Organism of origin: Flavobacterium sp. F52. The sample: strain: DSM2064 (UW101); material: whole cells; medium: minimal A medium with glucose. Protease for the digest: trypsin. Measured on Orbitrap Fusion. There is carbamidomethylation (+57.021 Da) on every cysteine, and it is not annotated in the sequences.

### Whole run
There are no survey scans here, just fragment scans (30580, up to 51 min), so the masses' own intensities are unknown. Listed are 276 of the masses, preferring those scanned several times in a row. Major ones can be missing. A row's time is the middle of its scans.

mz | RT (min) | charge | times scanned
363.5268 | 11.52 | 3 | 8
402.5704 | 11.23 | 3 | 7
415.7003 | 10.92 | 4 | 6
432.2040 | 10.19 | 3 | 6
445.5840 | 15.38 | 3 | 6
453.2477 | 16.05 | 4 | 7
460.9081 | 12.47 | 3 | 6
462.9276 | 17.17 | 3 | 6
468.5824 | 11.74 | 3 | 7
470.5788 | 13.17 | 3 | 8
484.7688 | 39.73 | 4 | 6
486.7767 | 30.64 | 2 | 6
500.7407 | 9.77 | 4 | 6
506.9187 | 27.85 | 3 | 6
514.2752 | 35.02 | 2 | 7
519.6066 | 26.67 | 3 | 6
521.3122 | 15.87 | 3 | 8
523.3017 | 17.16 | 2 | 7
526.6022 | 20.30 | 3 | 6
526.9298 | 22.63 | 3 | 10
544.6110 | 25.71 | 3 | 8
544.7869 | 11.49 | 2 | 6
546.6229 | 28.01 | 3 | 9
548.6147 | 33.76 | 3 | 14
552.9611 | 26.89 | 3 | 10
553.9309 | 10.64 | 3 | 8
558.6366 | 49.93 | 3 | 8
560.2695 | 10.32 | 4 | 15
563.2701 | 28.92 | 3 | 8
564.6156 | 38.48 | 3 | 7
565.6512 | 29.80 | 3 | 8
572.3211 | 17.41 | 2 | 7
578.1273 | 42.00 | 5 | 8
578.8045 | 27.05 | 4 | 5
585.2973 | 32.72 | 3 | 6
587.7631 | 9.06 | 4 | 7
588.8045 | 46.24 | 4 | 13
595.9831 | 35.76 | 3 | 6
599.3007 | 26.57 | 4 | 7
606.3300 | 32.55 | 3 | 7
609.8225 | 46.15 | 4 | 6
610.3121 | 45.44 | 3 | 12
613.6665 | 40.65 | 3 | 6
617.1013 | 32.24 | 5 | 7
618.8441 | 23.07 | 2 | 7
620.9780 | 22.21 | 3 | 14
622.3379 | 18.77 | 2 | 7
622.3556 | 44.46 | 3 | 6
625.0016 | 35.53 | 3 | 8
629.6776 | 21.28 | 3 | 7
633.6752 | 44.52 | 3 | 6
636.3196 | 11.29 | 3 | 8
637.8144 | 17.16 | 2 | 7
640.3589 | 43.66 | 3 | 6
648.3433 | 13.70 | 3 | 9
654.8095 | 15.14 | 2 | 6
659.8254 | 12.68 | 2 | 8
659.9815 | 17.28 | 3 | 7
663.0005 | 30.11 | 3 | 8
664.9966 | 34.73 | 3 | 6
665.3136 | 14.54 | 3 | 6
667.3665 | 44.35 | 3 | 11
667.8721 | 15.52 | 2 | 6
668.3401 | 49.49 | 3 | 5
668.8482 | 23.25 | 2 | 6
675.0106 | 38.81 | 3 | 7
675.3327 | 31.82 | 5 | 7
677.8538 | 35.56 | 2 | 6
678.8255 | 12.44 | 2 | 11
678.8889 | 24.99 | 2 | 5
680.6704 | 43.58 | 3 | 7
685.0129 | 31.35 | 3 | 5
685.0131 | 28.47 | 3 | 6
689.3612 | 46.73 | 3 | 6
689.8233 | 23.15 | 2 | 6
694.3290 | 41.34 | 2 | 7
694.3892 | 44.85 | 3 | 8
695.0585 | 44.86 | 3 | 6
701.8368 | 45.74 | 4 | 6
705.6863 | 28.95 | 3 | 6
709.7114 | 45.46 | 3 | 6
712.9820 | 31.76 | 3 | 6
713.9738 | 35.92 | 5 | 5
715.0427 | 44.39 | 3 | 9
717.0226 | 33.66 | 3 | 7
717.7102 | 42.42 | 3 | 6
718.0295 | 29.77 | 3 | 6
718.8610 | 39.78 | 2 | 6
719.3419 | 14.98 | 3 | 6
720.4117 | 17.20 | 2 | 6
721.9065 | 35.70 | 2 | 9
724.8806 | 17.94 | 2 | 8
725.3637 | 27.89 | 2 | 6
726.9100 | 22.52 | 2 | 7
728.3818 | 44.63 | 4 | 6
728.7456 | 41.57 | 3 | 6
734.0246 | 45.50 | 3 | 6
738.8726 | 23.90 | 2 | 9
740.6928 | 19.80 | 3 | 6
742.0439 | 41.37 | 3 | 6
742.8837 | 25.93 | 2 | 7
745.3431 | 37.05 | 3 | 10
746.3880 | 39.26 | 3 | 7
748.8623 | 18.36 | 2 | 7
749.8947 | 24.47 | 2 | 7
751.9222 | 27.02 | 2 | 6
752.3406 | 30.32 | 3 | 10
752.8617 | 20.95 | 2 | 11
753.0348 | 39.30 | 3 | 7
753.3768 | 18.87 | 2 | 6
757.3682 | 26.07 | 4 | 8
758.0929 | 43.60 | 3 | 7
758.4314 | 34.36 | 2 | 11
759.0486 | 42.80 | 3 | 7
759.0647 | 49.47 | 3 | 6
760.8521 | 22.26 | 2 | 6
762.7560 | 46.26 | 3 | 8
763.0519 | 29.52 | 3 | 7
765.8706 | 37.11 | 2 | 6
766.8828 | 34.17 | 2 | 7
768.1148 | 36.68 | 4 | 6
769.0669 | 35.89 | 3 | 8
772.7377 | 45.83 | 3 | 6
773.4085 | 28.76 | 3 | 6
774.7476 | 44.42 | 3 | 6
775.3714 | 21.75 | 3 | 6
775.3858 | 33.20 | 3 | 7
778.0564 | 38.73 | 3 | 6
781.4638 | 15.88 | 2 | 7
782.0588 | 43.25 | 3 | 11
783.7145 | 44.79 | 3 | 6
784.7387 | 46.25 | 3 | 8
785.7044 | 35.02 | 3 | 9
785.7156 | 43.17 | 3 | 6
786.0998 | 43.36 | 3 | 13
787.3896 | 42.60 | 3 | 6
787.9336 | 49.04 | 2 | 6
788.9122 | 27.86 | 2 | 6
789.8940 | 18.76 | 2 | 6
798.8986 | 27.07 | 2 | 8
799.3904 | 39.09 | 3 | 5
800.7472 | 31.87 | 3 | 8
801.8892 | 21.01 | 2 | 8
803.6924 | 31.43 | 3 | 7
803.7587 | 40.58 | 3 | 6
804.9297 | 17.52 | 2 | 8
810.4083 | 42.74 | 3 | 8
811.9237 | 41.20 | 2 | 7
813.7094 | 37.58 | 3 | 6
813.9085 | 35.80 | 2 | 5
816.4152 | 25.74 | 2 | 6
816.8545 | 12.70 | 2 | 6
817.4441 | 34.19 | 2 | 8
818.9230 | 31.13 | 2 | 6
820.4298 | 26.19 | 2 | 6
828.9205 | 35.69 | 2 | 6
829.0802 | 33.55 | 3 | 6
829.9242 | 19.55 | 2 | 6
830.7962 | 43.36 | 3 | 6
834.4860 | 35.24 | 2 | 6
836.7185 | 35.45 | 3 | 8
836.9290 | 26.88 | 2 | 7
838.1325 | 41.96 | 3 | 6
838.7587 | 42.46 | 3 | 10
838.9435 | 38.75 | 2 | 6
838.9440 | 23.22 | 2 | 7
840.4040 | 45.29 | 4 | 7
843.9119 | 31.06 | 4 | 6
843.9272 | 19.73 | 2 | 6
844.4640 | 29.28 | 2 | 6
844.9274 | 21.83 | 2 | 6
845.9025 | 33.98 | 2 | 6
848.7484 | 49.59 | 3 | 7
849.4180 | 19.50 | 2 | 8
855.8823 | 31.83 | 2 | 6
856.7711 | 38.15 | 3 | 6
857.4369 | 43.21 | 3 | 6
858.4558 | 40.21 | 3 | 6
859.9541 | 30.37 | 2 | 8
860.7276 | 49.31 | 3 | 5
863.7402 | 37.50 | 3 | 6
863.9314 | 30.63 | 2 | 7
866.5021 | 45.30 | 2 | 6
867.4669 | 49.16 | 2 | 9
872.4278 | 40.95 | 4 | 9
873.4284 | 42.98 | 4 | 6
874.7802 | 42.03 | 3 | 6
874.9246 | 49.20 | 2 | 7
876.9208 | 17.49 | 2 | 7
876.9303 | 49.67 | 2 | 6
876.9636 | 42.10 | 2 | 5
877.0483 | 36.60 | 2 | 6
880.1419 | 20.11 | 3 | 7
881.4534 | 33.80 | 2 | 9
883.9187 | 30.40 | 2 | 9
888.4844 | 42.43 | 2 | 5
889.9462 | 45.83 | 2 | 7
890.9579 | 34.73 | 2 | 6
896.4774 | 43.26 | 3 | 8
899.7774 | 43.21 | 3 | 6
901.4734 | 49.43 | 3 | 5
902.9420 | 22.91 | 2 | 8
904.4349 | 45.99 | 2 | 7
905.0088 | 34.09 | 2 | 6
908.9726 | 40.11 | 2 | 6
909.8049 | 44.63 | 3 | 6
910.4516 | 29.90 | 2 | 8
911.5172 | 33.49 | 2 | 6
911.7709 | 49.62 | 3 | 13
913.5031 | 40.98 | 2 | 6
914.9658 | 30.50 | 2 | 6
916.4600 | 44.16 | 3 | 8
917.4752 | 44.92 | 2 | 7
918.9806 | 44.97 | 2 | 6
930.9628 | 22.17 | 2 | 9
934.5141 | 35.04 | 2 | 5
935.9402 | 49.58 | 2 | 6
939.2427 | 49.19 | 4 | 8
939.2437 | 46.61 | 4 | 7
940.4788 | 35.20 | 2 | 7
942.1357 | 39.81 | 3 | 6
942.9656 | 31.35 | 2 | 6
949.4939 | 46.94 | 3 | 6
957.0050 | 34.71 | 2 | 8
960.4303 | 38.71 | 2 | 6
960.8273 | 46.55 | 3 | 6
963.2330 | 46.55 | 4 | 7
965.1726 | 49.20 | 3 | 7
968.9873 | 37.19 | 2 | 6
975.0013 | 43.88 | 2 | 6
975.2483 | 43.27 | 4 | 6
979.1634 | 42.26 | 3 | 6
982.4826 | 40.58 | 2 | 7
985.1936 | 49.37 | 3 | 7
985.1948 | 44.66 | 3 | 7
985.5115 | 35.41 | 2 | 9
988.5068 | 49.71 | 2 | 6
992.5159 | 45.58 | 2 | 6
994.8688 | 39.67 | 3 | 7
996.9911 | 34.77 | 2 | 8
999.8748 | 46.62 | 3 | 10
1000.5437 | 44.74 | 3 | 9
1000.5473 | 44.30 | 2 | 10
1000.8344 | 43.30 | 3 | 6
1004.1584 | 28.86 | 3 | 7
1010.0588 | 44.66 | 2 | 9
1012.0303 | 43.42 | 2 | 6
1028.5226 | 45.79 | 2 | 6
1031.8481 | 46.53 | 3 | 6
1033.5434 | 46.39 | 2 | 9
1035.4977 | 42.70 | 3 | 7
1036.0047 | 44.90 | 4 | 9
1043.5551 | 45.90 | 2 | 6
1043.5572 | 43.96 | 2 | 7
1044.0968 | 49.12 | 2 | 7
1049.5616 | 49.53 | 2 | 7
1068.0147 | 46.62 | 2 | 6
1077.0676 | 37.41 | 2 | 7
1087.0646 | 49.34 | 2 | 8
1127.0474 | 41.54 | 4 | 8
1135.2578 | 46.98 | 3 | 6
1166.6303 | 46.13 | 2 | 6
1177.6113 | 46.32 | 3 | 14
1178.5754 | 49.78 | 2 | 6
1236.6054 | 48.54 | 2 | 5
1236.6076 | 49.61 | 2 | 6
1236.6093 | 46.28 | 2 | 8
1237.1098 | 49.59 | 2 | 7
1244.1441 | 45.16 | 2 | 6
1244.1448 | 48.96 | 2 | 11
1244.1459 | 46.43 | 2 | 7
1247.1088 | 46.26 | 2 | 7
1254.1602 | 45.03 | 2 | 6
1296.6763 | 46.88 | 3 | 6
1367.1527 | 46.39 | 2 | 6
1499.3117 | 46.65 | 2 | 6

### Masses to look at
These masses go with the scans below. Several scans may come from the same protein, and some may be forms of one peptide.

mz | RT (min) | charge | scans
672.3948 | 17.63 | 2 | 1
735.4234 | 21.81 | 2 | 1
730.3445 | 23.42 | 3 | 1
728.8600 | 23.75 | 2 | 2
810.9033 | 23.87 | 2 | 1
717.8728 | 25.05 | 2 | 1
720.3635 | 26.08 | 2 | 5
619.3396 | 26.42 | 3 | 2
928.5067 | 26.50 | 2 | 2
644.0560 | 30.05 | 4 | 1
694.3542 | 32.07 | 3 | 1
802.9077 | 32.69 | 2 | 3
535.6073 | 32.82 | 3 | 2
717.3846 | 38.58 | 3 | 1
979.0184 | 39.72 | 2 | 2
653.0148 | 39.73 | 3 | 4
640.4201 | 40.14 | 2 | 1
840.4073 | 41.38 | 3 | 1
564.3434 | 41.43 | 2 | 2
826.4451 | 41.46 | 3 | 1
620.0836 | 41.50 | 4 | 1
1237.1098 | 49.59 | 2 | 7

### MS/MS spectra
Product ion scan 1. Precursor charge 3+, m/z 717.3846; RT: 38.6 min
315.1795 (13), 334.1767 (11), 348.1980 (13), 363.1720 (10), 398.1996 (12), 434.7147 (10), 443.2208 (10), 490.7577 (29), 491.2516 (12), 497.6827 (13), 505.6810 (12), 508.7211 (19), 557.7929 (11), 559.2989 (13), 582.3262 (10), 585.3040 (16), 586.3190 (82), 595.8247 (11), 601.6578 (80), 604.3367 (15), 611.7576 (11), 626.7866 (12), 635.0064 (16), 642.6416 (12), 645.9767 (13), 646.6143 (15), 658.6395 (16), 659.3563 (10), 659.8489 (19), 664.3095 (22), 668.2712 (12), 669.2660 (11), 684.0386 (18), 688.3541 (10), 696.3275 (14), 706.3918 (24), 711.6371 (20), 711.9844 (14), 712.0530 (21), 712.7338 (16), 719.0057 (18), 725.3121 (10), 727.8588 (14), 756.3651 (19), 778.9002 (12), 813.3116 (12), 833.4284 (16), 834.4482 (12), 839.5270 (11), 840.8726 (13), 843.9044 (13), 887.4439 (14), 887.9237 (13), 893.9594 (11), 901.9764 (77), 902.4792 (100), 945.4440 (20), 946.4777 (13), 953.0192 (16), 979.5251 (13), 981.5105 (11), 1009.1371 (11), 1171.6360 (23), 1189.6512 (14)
Peptide matches: {"TFVPHFHIPLQSGSNDILK": 0.60, "none of these": 0.40}
Source protein: Threonylcarbamoyladenosine tRNA methylthiotransferase MtaB (mtaB, A0AAC9D546, Flavobacterium anhuiense), if the peptide is right
Annotation: 833.4284 -> y8, 1171.6360 -> y11, 586.3190 -> y11^2, 901.9764 -> y16^2, 601.6578 -> y16^3, 348.1980 -> b3, 979.5251 -> b8, 1189.6512 -> b10, 659.3563 -> b11^2, 902.4792 -> y16^2 M+1

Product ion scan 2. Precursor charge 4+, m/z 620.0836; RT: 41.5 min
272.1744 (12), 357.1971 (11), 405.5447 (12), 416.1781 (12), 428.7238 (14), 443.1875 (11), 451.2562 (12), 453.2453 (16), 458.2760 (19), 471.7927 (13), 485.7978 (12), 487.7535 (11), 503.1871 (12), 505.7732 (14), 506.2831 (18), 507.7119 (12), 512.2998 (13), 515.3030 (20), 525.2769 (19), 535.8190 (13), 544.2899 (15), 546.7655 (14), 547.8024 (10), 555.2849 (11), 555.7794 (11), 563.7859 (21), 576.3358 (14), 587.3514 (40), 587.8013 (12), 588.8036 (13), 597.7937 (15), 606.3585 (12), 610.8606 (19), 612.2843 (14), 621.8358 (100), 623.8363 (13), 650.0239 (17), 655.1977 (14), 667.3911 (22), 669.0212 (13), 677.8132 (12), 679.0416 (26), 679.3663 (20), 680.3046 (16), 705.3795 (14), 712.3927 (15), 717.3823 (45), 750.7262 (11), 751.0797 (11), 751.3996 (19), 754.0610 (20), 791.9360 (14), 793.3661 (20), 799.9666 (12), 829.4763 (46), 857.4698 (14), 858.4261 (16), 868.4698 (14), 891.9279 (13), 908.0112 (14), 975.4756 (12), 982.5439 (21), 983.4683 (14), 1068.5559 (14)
Peptide matches: {"EVVDADIHQIIEASKIEGELIR": 0.90}
Annotation: 587.3514 -> y5, 829.4763 -> y7, 799.9666 -> y14^2, 982.5439 -> y17^2, 679.0416 -> y18^3, 717.3823 -> y19^3

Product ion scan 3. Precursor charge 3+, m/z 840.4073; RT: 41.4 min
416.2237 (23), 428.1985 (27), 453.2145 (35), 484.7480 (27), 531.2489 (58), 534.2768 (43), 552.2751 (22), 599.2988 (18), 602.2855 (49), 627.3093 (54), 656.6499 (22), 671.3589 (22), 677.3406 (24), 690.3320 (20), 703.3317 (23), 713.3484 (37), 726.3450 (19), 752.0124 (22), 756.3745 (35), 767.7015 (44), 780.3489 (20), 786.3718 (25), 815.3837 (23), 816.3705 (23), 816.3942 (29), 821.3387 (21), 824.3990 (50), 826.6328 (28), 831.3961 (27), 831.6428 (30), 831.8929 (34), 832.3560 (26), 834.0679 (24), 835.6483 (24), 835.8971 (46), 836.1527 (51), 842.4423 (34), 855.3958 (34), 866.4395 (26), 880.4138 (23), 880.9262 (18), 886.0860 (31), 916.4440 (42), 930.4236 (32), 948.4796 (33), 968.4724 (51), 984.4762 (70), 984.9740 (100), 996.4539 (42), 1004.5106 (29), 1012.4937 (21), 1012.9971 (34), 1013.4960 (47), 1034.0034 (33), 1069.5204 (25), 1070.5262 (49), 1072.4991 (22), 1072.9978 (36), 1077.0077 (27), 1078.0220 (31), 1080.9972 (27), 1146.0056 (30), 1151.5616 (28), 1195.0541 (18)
Peptide matches: {"AFYAVHAERPFYGELVEFMSR": 0.60, "none of these": 0.40}
Source protein: Nucleoside diphosphate kinase (ndk, A0A444W4P1, Flavobacterium anhuiense), if the peptide is right
Annotation: 880.4138 -> y14^2, 984.4762 -> y16^2, 1034.0034 -> y17^2, 1069.5204 -> y18^2, 713.3484 -> y18^3, 767.7015 -> y19^3, 453.2145 -> b4, 552.2751 -> b5, 534.2768 -> b5-H2O, 984.9740 -> y16^2 M+1

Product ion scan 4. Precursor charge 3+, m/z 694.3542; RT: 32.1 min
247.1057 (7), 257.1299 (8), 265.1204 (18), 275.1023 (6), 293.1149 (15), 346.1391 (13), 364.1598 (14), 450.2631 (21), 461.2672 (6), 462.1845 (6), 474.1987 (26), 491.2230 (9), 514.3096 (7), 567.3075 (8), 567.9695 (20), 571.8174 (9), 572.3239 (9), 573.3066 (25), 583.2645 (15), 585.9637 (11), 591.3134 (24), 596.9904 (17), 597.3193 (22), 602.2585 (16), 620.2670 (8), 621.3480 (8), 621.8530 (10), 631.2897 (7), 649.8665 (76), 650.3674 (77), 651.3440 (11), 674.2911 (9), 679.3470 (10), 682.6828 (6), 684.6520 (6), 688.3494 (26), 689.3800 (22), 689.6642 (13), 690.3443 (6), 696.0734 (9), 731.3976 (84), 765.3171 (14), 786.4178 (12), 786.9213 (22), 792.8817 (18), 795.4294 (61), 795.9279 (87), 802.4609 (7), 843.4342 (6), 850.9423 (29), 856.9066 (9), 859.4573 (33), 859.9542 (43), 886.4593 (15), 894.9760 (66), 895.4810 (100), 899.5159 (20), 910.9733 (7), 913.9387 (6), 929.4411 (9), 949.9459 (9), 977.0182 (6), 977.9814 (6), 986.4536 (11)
Peptide matches: {"EYAQQYGVDKPLLDSLNK": 0.99}
Annotation: 461.2672 -> y4, 689.3800 -> y6, 802.4609 -> y7, 899.5159 -> y8, 450.2631 -> y8^2, 514.3096 -> y9^2, 571.8174 -> y10^2, 621.3480 -> y11^2, 649.8665 -> y12^2, 731.3976 -> y13^2, 795.4294 -> y14^2, 859.4573 -> y15^2, 573.3066 -> y15^3, 894.9760 -> y16^2, 596.9904 -> y16^3, 651.3440 -> y17^3, 293.1149 -> b2, 620.2670 -> b5, 786.4178 -> y14-H2O^2, 786.9213 -> y14-NH3^2, 850.9423 -> y15-NH3^2, 886.4593 -> y16-NH3^2, 275.1023 -> b2-H2O, 346.1391 -> b3-H2O, 474.1987 -> b4-H2O, 602.2585 -> b5-H2O, 765.3171 -> b6-H2O, 583.2645 -> b10-NH3^2, 631.2897 -> b11-H2O^2, 265.1204 -> a2, 688.3494 -> precursor-H2O^3, 491.2230 -> int YAQQ, 572.3239 -> y10^2 M+1, 597.3193 -> y16^3 M+1, 621.8530 -> y11^2 M+1, 650.3674 -> y12^2 M+1, 795.9279 -> y14^2 M+1, 859.9542 -> y15^2 M+1, 895.4810 -> y16^2 M+1

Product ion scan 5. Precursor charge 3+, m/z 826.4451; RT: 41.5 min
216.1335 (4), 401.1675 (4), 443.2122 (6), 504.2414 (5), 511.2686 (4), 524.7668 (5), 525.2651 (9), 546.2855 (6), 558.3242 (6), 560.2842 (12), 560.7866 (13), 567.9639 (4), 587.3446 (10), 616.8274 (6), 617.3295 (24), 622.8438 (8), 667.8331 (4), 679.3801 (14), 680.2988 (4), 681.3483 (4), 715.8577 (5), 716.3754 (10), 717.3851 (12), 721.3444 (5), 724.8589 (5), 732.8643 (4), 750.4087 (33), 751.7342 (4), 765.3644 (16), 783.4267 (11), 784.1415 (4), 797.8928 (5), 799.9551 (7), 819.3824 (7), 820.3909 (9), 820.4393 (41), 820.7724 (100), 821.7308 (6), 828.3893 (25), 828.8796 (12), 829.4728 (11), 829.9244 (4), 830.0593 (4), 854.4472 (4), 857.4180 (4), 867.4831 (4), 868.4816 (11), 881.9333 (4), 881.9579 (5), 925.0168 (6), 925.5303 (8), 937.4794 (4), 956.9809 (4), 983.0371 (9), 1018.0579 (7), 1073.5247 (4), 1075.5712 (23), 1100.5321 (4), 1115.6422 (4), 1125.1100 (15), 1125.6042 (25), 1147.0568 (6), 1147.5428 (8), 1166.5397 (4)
The same neutral mass as scan 2, in a different charge state and at about the same time. Shared peaks include scan 2's y5, y7, y14^2 and y19^3.
Peptide matches: {"EVVDADIHQIIEASKIEGELIR": 0.99}
Annotation: 587.3446 -> y5, 829.4728 -> y7, 1115.6422 -> y10, 558.3242 -> y10^2, 622.8438 -> y11^2, 679.3801 -> y12^2, 799.9551 -> y14^2, 868.4816 -> y15^2, 925.0168 -> y16^2, 1018.0579 -> y18^2, 1075.5712 -> y19^2, 717.3851 -> y19^3, 1125.1100 -> y20^2, 750.4087 -> y20^3, 783.4267 -> y21^3, 443.2122 -> b4, 504.2414 -> b9^2, 560.7866 -> b10^2, 617.3295 -> b11^2, 937.4794 -> b17-NH3^2, 820.4393 -> precursor-H2O^3, 820.7724 -> precursor-NH3^3, 216.1335 -> int SK, 401.1675 -> int VDAD, 1125.6042 -> y20^2 M+1

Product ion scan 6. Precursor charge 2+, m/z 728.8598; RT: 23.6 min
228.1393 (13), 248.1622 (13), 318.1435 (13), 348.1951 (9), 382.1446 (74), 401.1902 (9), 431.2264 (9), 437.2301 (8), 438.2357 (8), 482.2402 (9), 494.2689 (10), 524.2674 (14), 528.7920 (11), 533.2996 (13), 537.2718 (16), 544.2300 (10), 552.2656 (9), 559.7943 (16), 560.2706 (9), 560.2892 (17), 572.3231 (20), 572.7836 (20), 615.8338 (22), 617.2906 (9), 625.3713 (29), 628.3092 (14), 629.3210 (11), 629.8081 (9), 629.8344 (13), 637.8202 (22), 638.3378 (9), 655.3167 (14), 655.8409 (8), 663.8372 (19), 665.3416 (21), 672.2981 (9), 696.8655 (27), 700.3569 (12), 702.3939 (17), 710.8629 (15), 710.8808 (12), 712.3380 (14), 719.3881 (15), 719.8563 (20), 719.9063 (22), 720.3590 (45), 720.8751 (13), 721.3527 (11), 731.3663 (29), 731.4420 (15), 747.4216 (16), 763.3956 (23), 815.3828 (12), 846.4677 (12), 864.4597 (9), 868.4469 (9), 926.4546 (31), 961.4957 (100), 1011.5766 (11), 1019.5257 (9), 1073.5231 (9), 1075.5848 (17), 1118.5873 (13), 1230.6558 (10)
Peptide matches: {"M(+15.99)AYLPPKDFETK isolated at M+1": 0.99}
Annotation: 248.1622 -> y2, 524.2674 -> y4, 864.4597 -> y7, 961.4957 -> y8, 382.1446 -> b3, 655.3167 -> b11^2, 528.7920 -> y9-H2O^2, 719.8563 -> precursor-NH3^2, 348.1951 -> int AYL, 438.2357 -> int PPKD, 720.3590 -> precursor-NH3^2 M+1

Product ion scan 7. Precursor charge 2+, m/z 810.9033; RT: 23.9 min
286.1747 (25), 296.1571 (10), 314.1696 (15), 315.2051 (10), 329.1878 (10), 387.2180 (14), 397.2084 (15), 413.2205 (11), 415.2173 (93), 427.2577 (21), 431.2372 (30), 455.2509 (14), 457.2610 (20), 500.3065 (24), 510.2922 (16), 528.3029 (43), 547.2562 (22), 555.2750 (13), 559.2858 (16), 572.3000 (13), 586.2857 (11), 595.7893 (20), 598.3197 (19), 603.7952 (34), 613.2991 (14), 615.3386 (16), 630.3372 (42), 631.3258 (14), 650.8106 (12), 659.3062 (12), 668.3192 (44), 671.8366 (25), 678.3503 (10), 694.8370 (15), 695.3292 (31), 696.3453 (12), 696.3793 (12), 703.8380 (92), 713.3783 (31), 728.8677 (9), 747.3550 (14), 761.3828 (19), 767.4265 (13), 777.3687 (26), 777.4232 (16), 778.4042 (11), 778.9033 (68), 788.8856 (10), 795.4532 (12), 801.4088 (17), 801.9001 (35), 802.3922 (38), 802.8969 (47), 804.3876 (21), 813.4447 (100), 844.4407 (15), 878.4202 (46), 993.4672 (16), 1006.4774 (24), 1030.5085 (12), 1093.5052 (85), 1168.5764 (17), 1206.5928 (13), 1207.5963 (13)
Peptide matches: {"TIAELSQTM(+15.99)AQFHK": 0.99}
Annotation: 431.2372 -> y3, 630.3372 -> y5, 777.3687 -> y6, 878.4202 -> y7, 1006.4774 -> y8, 1093.5052 -> y9, 547.2562 -> y9^2, 1206.5928 -> y10, 603.7952 -> y10^2, 668.3192 -> y11^2, 703.8380 -> y12^2, 286.1747 -> b3, 415.2173 -> b4, 528.3029 -> b5, 615.3386 -> b6, 844.4407 -> b8, 613.2991 -> y5-NH3, 659.3062 -> y11-H2O^2, 671.8366 -> y12-CH4SO^2, 694.8370 -> y12-H2O^2, 695.3292 -> y12-NH3^2, 397.2084 -> b4-H2O, 510.2922 -> b5-H2O, 500.3065 -> a5, 778.9033 -> precursor-CH4SO^2, 801.9001 -> precursor-H2O^2, 802.3922 -> precursor-NH3^2, 296.1571 -> int IAE-H2O, 314.1696 -> int IAE, 802.8969 -> precursor-NH3^2 M+1, 1207.5963 -> y10 M+1

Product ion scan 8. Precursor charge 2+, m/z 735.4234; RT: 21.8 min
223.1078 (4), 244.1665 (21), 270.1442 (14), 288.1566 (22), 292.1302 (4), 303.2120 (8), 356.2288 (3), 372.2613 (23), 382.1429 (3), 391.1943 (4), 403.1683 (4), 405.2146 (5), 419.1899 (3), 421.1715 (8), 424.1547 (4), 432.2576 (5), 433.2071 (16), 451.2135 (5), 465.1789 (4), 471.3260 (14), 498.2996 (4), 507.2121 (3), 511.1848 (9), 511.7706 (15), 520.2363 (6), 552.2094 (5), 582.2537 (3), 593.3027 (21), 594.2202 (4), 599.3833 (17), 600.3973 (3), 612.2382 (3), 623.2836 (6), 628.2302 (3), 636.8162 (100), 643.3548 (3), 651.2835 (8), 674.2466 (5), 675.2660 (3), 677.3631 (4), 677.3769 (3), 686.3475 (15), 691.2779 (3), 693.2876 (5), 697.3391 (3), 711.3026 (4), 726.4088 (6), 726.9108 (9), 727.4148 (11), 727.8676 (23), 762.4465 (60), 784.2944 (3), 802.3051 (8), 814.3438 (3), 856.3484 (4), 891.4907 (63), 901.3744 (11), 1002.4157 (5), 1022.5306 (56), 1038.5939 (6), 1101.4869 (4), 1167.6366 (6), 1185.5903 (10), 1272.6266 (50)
Peptide matches: {"VRIEQLAIDEKR": 0.90}
Annotation: 303.2120 -> y2, 432.2576 -> y3, 498.2996 -> b4, 1038.5939 -> b9, 1167.6366 -> b10, 677.3769 -> y11-NH3^2, 726.4088 -> precursor-H2O^2, 726.9108 -> precursor-NH3^2, 727.4148 -> precursor-NH3^2 M+1

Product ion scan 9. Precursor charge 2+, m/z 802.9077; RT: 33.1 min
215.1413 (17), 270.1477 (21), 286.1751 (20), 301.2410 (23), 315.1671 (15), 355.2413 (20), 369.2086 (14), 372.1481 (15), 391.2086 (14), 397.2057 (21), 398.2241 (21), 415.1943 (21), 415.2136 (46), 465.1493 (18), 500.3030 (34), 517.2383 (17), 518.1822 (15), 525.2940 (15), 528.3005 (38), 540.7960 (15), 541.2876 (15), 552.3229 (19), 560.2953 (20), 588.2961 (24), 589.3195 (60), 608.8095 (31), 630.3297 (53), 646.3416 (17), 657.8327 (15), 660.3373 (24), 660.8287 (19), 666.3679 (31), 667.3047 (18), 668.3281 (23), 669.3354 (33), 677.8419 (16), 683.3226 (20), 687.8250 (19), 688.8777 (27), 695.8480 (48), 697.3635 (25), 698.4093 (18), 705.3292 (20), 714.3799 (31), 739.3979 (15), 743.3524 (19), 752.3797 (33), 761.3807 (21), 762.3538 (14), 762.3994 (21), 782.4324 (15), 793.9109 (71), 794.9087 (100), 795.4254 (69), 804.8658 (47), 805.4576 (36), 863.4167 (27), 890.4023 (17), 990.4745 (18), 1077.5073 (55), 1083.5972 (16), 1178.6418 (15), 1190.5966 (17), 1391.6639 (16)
Compared with scan 7, this peptide measures about 15.99 Da lighter. Recurring here: that scan's b3, b4, b5 and y5. Moved by the same mass, divided by the ion's charge: scan 7's y6 to 761.3807, y8 to 990.4745, y9 to 1077.5073, y10 to 1190.5966, y11^2 to 660.3373.
Peptide matches: {"TIAELSQTMAQFHK": 0.99}
Annotation: 630.3297 -> y5, 761.3807 -> y6, 990.4745 -> y8, 1077.5073 -> y9, 1190.5966 -> y10, 660.3373 -> y11^2, 695.8480 -> y12^2, 752.3797 -> y13^2, 215.1413 -> b2, 286.1751 -> b3, 415.2136 -> b4, 528.3005 -> b5, 541.2876 -> y4-H2O, 397.2057 -> b4-H2O, 500.3030 -> a5, 793.9109 -> precursor-H2O^2

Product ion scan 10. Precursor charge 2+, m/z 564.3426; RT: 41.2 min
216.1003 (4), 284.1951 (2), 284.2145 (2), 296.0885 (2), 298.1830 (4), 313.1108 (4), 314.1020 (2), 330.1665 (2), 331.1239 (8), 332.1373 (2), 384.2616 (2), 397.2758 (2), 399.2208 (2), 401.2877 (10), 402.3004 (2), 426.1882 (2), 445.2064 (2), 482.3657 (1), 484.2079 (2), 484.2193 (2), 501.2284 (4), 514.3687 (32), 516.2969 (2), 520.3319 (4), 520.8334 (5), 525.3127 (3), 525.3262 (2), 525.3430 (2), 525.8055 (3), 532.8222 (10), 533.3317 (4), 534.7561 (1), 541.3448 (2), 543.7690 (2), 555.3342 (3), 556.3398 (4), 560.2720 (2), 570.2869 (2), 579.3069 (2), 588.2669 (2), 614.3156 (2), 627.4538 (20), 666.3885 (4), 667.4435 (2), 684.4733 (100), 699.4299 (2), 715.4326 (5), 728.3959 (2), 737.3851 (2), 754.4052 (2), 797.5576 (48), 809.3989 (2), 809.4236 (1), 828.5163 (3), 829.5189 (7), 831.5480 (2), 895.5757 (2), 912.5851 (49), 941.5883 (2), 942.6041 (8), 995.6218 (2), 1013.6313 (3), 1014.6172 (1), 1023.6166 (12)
Peptide matches: {"NTDLGLLLIR": 0.85, "NTDLGLLLLR": 0.10}
Mass alone cannot separate the I and L versions.
Source protein: DoxX family protein (NU08_1893, A0A444VZJ7, Flavobacterium anhuiense)
Annotation under the best match: 401.2877 -> y3, 514.3687 -> y4, 627.4538 -> y5, 684.4733 -> y6, 797.5576 -> y7, 912.5851 -> y8, 1013.6313 -> y9, 216.1003 -> b2, 331.1239 -> b3, 501.2284 -> b5, 614.3156 -> b6, 384.2616 -> y3-NH3, 667.4435 -> y6-NH3, 995.6218 -> y9-H2O, 313.1108 -> b3-H2O, 555.3342 -> precursor-H2O^2, 284.1951 -> int LGL, 330.1665 -> int TDL, 399.2208 -> int DLGL

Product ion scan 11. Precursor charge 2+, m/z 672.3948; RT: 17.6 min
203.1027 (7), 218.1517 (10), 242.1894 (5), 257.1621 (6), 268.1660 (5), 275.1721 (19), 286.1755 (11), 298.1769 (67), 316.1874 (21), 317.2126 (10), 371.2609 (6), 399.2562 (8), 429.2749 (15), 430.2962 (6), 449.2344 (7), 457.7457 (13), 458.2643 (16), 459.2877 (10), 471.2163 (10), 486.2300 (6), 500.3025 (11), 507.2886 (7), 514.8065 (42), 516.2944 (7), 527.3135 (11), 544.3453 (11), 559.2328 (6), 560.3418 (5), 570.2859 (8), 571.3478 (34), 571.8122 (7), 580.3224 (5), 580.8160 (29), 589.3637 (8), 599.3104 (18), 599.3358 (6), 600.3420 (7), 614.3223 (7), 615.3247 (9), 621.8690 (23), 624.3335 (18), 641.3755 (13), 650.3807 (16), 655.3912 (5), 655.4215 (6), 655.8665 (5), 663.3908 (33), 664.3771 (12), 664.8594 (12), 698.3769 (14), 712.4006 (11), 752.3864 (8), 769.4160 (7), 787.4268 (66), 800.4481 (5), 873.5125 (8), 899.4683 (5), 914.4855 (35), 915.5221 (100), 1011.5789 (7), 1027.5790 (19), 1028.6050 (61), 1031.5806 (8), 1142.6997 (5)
Peptide matches: {"TTIIKNENIVAK": 0.99}
Annotation: 218.1517 -> y2, 317.2126 -> y3, 430.2962 -> y4, 544.3453 -> y5, 787.4268 -> y7, 915.5221 -> y8, 458.2643 -> y8^2, 1028.6050 -> y9, 514.8065 -> y9^2, 571.3478 -> y10^2, 621.8690 -> y11^2, 203.1027 -> b2, 316.1874 -> b3, 429.2749 -> b4, 800.4481 -> b7, 914.4855 -> b8, 457.7457 -> b8^2, 1027.5790 -> b9, 599.3358 -> b11^2, 527.3135 -> y5-NH3, 769.4160 -> y7-H2O, 1011.5789 -> y9-NH3, 298.1769 -> b3-H2O, 449.2344 -> b8-NH3^2, 663.3908 -> precursor-H2O^2, 471.2163 -> int NENI, 486.2300 -> int KNEN

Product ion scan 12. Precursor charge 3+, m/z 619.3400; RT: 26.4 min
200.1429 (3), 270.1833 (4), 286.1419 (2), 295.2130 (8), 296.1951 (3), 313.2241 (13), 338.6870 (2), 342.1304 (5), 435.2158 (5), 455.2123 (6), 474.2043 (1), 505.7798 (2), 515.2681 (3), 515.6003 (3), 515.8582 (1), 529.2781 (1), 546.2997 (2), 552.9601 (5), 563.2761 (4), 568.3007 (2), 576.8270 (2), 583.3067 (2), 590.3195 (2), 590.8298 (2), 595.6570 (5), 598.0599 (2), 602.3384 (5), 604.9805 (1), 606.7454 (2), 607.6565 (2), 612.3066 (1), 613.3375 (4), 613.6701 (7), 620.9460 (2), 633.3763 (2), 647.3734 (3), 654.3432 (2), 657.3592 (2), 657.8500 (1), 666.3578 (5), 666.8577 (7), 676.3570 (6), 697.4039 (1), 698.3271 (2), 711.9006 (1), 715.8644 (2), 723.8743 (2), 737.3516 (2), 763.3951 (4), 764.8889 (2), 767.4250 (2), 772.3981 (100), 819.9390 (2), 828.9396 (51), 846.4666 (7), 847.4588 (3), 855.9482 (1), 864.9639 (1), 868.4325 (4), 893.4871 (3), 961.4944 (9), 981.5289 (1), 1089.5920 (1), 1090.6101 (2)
Peptide matches: {"AKLPDELKDGLIQSSNK": 0.99}
Annotation: 435.2158 -> y4, 563.2761 -> y5, 676.3570 -> y6, 338.6870 -> y6^2, 846.4666 -> y8, 961.4944 -> y9, 1089.5920 -> y10, 666.3578 -> y12^2, 723.8743 -> y13^2, 772.3981 -> y14^2, 515.2681 -> y14^3, 828.9396 -> y15^2, 552.9601 -> y15^3, 200.1429 -> b2, 313.2241 -> b3, 654.3432 -> b6, 767.4250 -> b7, 505.7798 -> b9^2, 590.8298 -> b11^2, 647.3734 -> b12^2, 657.3592 -> y12-H2O^2, 657.8500 -> y12-NH3^2, 763.3951 -> y14-H2O^2, 819.9390 -> y15-H2O^2, 295.2130 -> b3-H2O, 296.1951 -> b3-NH3, 613.3375 -> precursor-H2O^3, 613.6701 -> precursor-NH3^3, 342.1304 -> int PDE, 455.2123 -> int LPDE, 583.3067 -> int PDELK, 515.6003 -> y14^3 M+1, 666.8577 -> y12^2 M+1

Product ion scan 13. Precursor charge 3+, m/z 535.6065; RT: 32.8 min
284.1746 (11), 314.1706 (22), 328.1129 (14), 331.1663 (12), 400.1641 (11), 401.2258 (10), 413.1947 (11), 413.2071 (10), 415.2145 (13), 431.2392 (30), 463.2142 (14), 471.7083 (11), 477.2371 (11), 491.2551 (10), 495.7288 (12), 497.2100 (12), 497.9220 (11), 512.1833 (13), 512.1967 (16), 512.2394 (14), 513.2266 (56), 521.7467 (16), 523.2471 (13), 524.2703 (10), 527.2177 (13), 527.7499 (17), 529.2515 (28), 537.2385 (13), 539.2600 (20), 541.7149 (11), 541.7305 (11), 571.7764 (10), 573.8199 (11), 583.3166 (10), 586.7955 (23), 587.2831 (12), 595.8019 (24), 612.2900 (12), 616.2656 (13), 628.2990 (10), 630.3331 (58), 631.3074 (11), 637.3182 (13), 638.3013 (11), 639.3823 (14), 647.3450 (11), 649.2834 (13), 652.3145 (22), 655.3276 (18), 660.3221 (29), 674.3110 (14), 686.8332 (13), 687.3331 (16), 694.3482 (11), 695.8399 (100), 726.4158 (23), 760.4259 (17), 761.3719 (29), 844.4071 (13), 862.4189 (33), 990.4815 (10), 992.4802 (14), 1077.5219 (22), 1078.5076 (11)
The same neutral mass as scan 9, at another charge and at about the same time. Recurring here: scan 9's b4, y5, y6, y8, y9, y11^2 and y12^2.
Peptide matches: {"TIAELSQTMAQFHK": 0.99}
Annotation: 284.1746 -> y2, 431.2392 -> y3, 630.3331 -> y5, 761.3719 -> y6, 862.4189 -> y7, 990.4815 -> y8, 1077.5219 -> y9, 539.2600 -> y9^2, 595.8019 -> y10^2, 660.3221 -> y11^2, 695.8399 -> y12^2, 415.2145 -> b4, 844.4071 -> y7-H2O, 586.7955 -> y10-H2O^2, 587.2831 -> y10-NH3^2, 686.8332 -> y12-H2O^2, 687.3331 -> y12-NH3^2, 314.1706 -> int IAE, 413.1947 -> int QFH

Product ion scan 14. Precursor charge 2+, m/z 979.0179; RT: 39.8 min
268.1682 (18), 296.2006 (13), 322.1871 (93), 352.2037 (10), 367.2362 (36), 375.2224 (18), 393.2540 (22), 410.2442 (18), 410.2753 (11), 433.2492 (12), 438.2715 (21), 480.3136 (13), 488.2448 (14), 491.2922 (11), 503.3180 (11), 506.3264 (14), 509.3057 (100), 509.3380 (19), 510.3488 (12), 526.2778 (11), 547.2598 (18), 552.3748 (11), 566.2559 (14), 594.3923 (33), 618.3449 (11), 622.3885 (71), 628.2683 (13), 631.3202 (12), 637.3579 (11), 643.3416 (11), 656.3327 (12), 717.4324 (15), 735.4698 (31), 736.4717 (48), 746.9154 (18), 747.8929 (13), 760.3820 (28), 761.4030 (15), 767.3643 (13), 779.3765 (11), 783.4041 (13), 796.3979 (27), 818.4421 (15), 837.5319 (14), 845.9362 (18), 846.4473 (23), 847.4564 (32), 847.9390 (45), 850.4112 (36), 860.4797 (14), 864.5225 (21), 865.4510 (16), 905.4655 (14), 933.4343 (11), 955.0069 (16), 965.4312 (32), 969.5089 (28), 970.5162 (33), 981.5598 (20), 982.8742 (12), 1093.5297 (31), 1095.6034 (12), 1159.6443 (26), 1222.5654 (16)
Peptide matches: {"GPIVAAILEKDNAVEDFR": 0.98}
Source protein: a variant or close relative of Nucleoside diphosphate kinase (ndk, A0A444W4P1, Flavobacterium anhuiense)
Annotation: 322.1871 -> y2, 566.2559 -> y4, 850.4112 -> y7, 965.4312 -> y8, 1093.5297 -> y9, 547.2598 -> y9^2, 1222.5654 -> y10, 760.3820 -> y13^2, 268.1682 -> b3, 367.2362 -> b4, 438.2715 -> b5, 509.3057 -> b6, 622.3885 -> b7, 735.4698 -> b8, 864.5225 -> b9, 818.4421 -> b16^2, 491.2922 -> b6-H2O, 410.2753 -> a5, 594.3923 -> a7, 970.5162 -> precursor-NH3^2

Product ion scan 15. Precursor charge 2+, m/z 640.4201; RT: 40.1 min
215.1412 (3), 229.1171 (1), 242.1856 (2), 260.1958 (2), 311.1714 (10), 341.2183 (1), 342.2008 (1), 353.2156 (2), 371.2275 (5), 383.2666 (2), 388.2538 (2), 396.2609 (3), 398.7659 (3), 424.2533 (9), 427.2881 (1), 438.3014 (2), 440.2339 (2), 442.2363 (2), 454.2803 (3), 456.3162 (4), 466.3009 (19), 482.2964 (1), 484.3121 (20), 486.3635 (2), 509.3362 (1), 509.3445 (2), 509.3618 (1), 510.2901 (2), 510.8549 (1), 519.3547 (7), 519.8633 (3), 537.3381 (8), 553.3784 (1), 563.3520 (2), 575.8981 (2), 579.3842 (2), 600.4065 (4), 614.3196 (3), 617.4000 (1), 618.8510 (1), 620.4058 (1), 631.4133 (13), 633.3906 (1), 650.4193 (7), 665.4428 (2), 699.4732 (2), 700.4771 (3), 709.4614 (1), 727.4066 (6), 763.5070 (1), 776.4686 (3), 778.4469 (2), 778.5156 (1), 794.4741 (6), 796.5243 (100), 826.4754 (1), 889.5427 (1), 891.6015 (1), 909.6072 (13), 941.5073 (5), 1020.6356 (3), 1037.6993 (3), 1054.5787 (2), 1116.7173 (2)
Peptide matches: {"EIKIPVNILLK": 0.99}
Annotation: 260.1958 -> y2, 486.3635 -> y4, 600.4065 -> y5, 699.4732 -> y6, 796.5243 -> y7, 398.7659 -> y7^2, 909.6072 -> y8, 1037.6993 -> y9, 519.3547 -> y9^2, 575.8981 -> y10^2, 371.2275 -> b3, 484.3121 -> b4, 794.4741 -> b7, 454.2803 -> b8^2, 1020.6356 -> b9, 242.1856 -> y2-H2O, 353.2156 -> b3-H2O, 466.3009 -> b4-H2O, 563.3520 -> b5-H2O, 776.4686 -> b7-H2O, 889.5427 -> b8-H2O, 215.1412 -> a2, 456.3162 -> a4, 631.4133 -> precursor-H2O^2, 311.1714 -> int PVN, 341.2183 -> int NIL, 424.2533 -> int IPVN, 537.3381 -> int PVNIL, 650.4193 -> int PVNILL

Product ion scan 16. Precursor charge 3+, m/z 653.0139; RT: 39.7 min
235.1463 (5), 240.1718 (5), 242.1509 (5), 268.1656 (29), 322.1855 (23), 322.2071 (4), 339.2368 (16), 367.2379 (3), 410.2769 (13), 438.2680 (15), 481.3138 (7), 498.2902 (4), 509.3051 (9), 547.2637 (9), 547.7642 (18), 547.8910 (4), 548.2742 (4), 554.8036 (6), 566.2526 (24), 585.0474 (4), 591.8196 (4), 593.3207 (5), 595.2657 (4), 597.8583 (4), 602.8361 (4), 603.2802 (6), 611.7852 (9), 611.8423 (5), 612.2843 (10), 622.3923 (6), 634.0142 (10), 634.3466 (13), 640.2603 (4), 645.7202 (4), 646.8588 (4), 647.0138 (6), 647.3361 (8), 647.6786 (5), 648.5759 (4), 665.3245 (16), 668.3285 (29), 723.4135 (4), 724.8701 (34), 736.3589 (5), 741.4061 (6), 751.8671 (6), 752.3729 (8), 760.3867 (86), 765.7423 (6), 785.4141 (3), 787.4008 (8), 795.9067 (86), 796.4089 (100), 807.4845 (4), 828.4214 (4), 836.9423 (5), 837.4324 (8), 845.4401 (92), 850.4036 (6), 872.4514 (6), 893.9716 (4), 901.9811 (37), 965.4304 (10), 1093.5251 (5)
Same neutral mass as scan 14, in a different charge state and at about the same time. Shared peaks include scan 14's b7, y2, y4, y7, y8, y9, y9^2 and y13^2.
Peptide matches: {"GPIVAAILEKDNAVEDFR": 0.99}
Source protein: a variant or close relative of Nucleoside diphosphate kinase (ndk, A0A444W4P1, Flavobacterium anhuiense)
Annotation: 322.1855 -> y2, 566.2526 -> y4, 665.3245 -> y5, 736.3589 -> y6, 850.4036 -> y7, 965.4304 -> y8, 1093.5251 -> y9, 547.2637 -> y9^2, 611.7852 -> y10^2, 668.3285 -> y11^2, 724.8701 -> y12^2, 760.3867 -> y13^2, 795.9067 -> y14^2, 845.4401 -> y15^2, 901.9811 -> y16^2, 268.1656 -> b3, 367.2379 -> b4, 438.2680 -> b5, 509.3051 -> b6, 622.3923 -> b7, 646.8588 -> b13^2, 603.2802 -> y10-NH3^2, 751.8671 -> y13-NH3^2, 787.4008 -> y14-NH3^2, 602.8361 -> b12-NH3^2, 240.1718 -> a3, 339.2368 -> a4, 410.2769 -> a5, 481.3138 -> a6, 647.0138 -> precursor-H2O^3, 647.3361 -> precursor-NH3^3, 242.1509 -> int VAA, 612.2843 -> y10^2 M+1, 752.3729 -> y13-NH3^2 M+1, 796.4089 -> y14^2 M+1

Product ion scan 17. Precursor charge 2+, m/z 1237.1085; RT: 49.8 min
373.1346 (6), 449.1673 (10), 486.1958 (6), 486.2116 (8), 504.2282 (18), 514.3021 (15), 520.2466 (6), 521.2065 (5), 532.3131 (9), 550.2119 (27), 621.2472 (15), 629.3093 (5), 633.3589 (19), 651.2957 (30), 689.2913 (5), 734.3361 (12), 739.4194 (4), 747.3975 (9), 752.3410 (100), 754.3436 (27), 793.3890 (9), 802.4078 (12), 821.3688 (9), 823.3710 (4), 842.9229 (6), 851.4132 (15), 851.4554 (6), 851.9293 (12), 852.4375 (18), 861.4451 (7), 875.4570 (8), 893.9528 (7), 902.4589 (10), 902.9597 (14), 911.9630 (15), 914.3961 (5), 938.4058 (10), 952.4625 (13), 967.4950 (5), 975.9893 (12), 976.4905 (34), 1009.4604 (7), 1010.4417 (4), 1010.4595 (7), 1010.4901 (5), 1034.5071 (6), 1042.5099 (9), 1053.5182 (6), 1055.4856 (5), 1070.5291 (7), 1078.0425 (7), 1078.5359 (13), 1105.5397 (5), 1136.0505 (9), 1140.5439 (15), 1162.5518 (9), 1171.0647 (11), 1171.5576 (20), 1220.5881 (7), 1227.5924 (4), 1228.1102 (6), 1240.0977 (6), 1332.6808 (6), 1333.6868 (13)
Peptide matches: unidentified
Some peaks fit a peptide that may have been co-isolated: FVITATGGQTDQISTTVTFDADAI (2+), giving 504.2282 -> y5, 532.3131 -> b5, 633.3589 -> b6, 651.2957 -> y6, 752.3410 -> y7, 851.4132 -> y8, 875.4570 -> b9, 952.4625 -> y9, 1140.5439 -> y11, 1332.6808 -> b13

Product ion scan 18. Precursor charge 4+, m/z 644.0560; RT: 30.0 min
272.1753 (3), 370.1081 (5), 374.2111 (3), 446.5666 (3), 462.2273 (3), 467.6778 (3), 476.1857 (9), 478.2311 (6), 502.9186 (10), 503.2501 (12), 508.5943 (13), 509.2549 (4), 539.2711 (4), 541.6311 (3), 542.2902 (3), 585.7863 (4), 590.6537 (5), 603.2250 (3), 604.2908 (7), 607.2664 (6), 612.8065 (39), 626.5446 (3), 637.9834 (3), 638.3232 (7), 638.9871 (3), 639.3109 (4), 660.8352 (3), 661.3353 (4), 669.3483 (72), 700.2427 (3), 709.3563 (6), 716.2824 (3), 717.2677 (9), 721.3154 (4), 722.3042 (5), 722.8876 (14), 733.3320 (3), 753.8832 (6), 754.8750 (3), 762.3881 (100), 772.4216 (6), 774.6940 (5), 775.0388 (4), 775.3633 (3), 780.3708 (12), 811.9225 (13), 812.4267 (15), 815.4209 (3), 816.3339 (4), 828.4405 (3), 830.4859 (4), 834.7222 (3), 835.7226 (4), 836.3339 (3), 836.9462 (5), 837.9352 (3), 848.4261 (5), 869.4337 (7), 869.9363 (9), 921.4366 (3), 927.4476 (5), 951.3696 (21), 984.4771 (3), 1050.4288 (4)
Peptide matches: {"AYKDENN(+0.98)DVWLFRPDENYKR": 0.60, "AYKDEN(+0.98)NDVWLFRPDENYKR": 0.35}
The doubt is over which residue is modified.
Annotation under the best match: 709.3563 -> y5, 921.4366 -> y7, 539.2711 -> y8^2, 612.8065 -> y9^2, 669.3483 -> y10^2, 446.5666 -> y10^3, 762.3881 -> y11^2, 508.5943 -> y11^3, 811.9225 -> y12^2, 869.4337 -> y13^2, 780.3708 -> y18^3, 834.7222 -> y19^3, 478.2311 -> b4, 607.2664 -> b5, 721.3154 -> b6, 836.3339 -> b7, 951.3696 -> b8, 476.1857 -> b8^2, 1050.4288 -> b9, 604.2908 -> y9-NH3^2, 660.8352 -> y10-NH3^2, 753.8832 -> y11-NH3^2, 467.6778 -> b8-NH3^2, 661.3353 -> y10-NH3^2 M+1, 812.4267 -> y12^2 M+1, 869.9363 -> y13^2 M+1

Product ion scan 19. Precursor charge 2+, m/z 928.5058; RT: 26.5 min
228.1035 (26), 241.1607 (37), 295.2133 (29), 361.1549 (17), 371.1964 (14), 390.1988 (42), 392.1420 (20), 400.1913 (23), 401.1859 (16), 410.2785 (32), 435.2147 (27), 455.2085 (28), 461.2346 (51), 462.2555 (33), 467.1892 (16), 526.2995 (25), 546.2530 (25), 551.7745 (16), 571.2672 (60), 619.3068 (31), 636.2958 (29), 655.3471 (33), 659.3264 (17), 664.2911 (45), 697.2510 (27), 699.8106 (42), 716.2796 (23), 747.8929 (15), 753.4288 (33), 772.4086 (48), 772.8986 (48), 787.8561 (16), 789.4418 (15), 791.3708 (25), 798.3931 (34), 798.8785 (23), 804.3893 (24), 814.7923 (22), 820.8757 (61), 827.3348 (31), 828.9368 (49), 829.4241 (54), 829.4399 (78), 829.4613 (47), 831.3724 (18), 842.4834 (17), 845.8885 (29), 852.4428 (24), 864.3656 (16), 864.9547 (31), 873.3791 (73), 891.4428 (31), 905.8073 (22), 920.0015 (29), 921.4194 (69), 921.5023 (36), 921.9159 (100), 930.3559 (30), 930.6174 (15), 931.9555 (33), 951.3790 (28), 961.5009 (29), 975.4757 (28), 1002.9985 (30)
Same neutral mass as scan 12, in a different charge state and at about the same time. Recurring here: scan 12's y4, y9, y14^2 and y15^2.
Peptide matches: {"AKLPDELKDGLIQSSNK": 0.90}
Annotation: 435.2147 -> y4, 789.4418 -> y7, 961.5009 -> y9, 772.4086 -> y14^2, 828.9368 -> y15^2, 410.2785 -> b4, 546.2530 -> y5-NH3, 659.3264 -> y6-NH3, 829.4399 -> y8-NH3, 295.2133 -> b3-H2O, 920.0015 -> precursor-NH3^2

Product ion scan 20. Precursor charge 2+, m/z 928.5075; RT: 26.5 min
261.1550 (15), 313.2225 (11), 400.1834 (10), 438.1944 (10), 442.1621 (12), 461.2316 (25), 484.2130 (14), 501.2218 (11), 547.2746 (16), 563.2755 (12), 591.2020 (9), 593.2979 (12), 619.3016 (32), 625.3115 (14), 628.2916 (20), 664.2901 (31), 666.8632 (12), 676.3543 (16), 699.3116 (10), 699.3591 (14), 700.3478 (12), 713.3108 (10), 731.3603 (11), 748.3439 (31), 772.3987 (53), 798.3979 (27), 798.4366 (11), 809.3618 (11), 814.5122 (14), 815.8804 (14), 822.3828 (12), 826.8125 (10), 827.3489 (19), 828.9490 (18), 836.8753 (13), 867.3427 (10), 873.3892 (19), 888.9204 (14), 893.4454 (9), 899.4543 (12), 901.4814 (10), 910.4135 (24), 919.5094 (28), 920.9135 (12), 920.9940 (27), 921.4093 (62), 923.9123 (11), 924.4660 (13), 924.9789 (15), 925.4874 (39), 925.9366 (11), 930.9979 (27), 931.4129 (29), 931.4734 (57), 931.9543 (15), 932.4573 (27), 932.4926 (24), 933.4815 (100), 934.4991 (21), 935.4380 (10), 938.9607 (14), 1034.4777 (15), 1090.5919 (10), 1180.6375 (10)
Same neutral mass as scan 12, at another charge and at about the same time. Recurring here: scan 12's b3, y5, y6, y14^2 and y15^2.
Peptide matches: {"AKLPDELKDGLIQSSNK": 0.90}
Annotation: 261.1550 -> y2, 563.2755 -> y5, 676.3543 -> y6, 772.3987 -> y14^2, 828.9490 -> y15^2, 313.2225 -> b3, 1180.6375 -> b11, 798.4366 -> b15^2, 919.5094 -> precursor-H2O^2

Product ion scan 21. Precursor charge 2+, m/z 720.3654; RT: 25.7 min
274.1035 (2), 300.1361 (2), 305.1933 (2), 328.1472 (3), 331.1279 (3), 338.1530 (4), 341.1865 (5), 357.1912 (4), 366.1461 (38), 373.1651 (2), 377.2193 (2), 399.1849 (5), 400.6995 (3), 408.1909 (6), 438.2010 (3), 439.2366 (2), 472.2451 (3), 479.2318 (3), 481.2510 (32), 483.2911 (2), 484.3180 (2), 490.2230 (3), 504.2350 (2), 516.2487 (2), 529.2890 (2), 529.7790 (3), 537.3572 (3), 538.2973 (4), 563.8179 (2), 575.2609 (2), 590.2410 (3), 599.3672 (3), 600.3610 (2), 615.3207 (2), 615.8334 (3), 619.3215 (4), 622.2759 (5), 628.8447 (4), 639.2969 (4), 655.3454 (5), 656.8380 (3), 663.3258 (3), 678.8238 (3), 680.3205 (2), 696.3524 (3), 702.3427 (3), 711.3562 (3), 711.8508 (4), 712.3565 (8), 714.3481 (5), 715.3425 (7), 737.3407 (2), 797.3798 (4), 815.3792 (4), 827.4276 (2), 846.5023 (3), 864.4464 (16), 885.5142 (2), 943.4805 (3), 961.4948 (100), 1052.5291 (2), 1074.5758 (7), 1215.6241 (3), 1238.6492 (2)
Peptide matches: {"MAYLPPKDFETK": 0.90}
Annotation: 639.2969 -> y5, 864.4464 -> y7, 961.4948 -> y8, 481.2510 -> y8^2, 1074.5758 -> y9, 619.3215 -> y10^2, 366.1461 -> b3, 479.2318 -> b4, 622.2759 -> y5-NH3, 943.4805 -> y8-H2O, 472.2451 -> y8-H2O^2, 338.1530 -> a3, 711.3562 -> precursor-H2O^2, 711.8508 -> precursor-NH3^2

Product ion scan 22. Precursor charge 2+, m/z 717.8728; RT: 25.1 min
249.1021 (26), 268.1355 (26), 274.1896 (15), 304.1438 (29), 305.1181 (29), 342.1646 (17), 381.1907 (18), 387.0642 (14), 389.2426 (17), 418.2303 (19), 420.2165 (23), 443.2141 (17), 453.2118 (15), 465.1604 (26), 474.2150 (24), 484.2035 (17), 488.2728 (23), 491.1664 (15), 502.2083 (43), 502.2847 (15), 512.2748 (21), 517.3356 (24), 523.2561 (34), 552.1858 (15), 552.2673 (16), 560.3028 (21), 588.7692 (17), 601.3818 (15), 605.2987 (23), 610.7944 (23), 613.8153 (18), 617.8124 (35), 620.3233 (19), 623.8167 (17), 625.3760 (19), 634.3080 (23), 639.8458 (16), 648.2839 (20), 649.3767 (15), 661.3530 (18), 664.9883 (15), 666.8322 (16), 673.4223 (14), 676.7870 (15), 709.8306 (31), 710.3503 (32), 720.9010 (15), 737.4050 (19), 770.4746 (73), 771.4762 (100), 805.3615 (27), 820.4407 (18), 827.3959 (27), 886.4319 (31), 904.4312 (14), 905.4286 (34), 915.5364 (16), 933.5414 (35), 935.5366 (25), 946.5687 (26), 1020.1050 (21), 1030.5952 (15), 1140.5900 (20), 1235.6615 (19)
Peptide matches: {"SLDDAYPGVKLEK": 0.99}
Annotation: 389.2426 -> y3, 517.3356 -> y4, 673.4223 -> y6, 770.4746 -> y7, 933.5414 -> y8, 560.3028 -> y10^2, 617.8124 -> y11^2, 502.2083 -> b5, 915.5364 -> y8-H2O, 484.2035 -> b5-H2O, 474.2150 -> a5

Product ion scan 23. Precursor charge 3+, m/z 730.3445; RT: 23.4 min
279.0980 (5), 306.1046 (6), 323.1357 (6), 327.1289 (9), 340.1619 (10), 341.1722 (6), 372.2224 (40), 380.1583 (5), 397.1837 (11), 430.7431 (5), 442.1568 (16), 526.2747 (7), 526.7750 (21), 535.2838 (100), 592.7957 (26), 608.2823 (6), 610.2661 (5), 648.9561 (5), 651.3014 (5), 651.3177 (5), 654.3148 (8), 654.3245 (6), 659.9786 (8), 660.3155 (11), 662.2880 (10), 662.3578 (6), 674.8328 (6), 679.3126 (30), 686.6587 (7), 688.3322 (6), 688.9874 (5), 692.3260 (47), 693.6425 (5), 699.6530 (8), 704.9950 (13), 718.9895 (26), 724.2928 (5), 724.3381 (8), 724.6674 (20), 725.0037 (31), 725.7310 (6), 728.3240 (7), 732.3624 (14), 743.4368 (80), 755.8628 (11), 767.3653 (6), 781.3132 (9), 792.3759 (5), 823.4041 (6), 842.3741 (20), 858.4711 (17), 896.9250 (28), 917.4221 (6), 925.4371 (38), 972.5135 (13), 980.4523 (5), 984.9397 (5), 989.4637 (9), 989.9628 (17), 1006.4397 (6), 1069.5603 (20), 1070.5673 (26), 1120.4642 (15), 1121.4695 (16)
Peptide matches: {"NPQGPNAYYDPNDPTEIKR": 0.99}
Annotation: 743.4368 -> y6, 372.2224 -> y6^2, 858.4711 -> y7, 972.5135 -> y8, 1069.5603 -> y9, 535.2838 -> y9^2, 592.7957 -> y10^2, 755.8628 -> y12^2, 896.9250 -> y15^2, 925.4371 -> y16^2, 989.4637 -> y17^2, 659.9786 -> y17^3, 692.3260 -> y18^3, 340.1619 -> b3, 397.1837 -> b4, 608.2823 -> b6, 679.3126 -> b7, 842.3741 -> b8, 1120.4642 -> b10, 526.2747 -> y9-H2O^2, 526.7750 -> y9-NH3^2, 980.4523 -> y17-H2O^2, 323.1357 -> b3-NH3, 380.1583 -> b4-NH3, 662.2880 -> b7-NH3, 651.3177 -> a7, 724.3381 -> precursor-H2O^3, 724.6674 -> precursor-NH3^3, 279.0980 -> int YD, 327.1289 -> int DPN, 442.1568 -> int YYD, 724.2928 -> int PNAYYD, 660.3155 -> y17^3 M+1, 725.0037 -> precursor-NH3^3 M+1, 989.9628 -> y17^2 M+1, 1070.5673 -> y9 M+1, 1121.4695 -> b10 M+1

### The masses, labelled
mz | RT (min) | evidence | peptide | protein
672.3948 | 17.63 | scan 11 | TTIIKNENIVAK | -
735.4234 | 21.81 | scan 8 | VRIEQLAIDEKR | -
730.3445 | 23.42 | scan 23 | NPQGPNAYYDPNDPTEIKR | -
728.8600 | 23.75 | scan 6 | M(+15.99)AYLPPKDFETK isolated at M+1 | -
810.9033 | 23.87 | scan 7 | TIAELSQTM(+15.99)AQFHK | -
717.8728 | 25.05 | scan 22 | SLDDAYPGVKLEK | -
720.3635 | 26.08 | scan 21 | MAYLPPKDFETK | -
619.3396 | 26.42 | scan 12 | AKLPDELKDGLIQSSNK | -
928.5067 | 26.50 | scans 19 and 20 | AKLPDELKDGLIQSSNK | -
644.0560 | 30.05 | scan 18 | AYKDENN(+0.98)DVWLFRPDENYKR (site uncertain) | -
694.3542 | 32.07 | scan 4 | EYAQQYGVDKPLLDSLNK | -
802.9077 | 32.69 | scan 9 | TIAELSQTMAQFHK | -
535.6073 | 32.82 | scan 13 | TIAELSQTMAQFHK | -
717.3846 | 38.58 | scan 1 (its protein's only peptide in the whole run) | TFVPHFHIPLQSGSNDILK (uncertain) | mtaB, if the peptide is right (rests on one peptide)
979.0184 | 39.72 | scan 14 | GPIVAAILEKDNAVEDFR | a variant or close relative of ndk
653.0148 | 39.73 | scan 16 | GPIVAAILEKDNAVEDFR | a variant or close relative of ndk
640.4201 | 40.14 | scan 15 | EIKIPVNILLK | -
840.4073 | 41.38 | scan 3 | AFYAVHAERPFYGELVEFMSR (uncertain) | ndk, if the peptide is right
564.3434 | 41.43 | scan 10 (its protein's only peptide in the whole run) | NTDLGLLLIR | DoxX family protein (A0A444VZJ7) (rests on one peptide)
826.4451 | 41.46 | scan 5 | EVVDADIHQIIEASKIEGELIR | -
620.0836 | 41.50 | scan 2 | EVVDADIHQIIEASKIEGELIR | -
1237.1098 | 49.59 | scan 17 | not assigned | -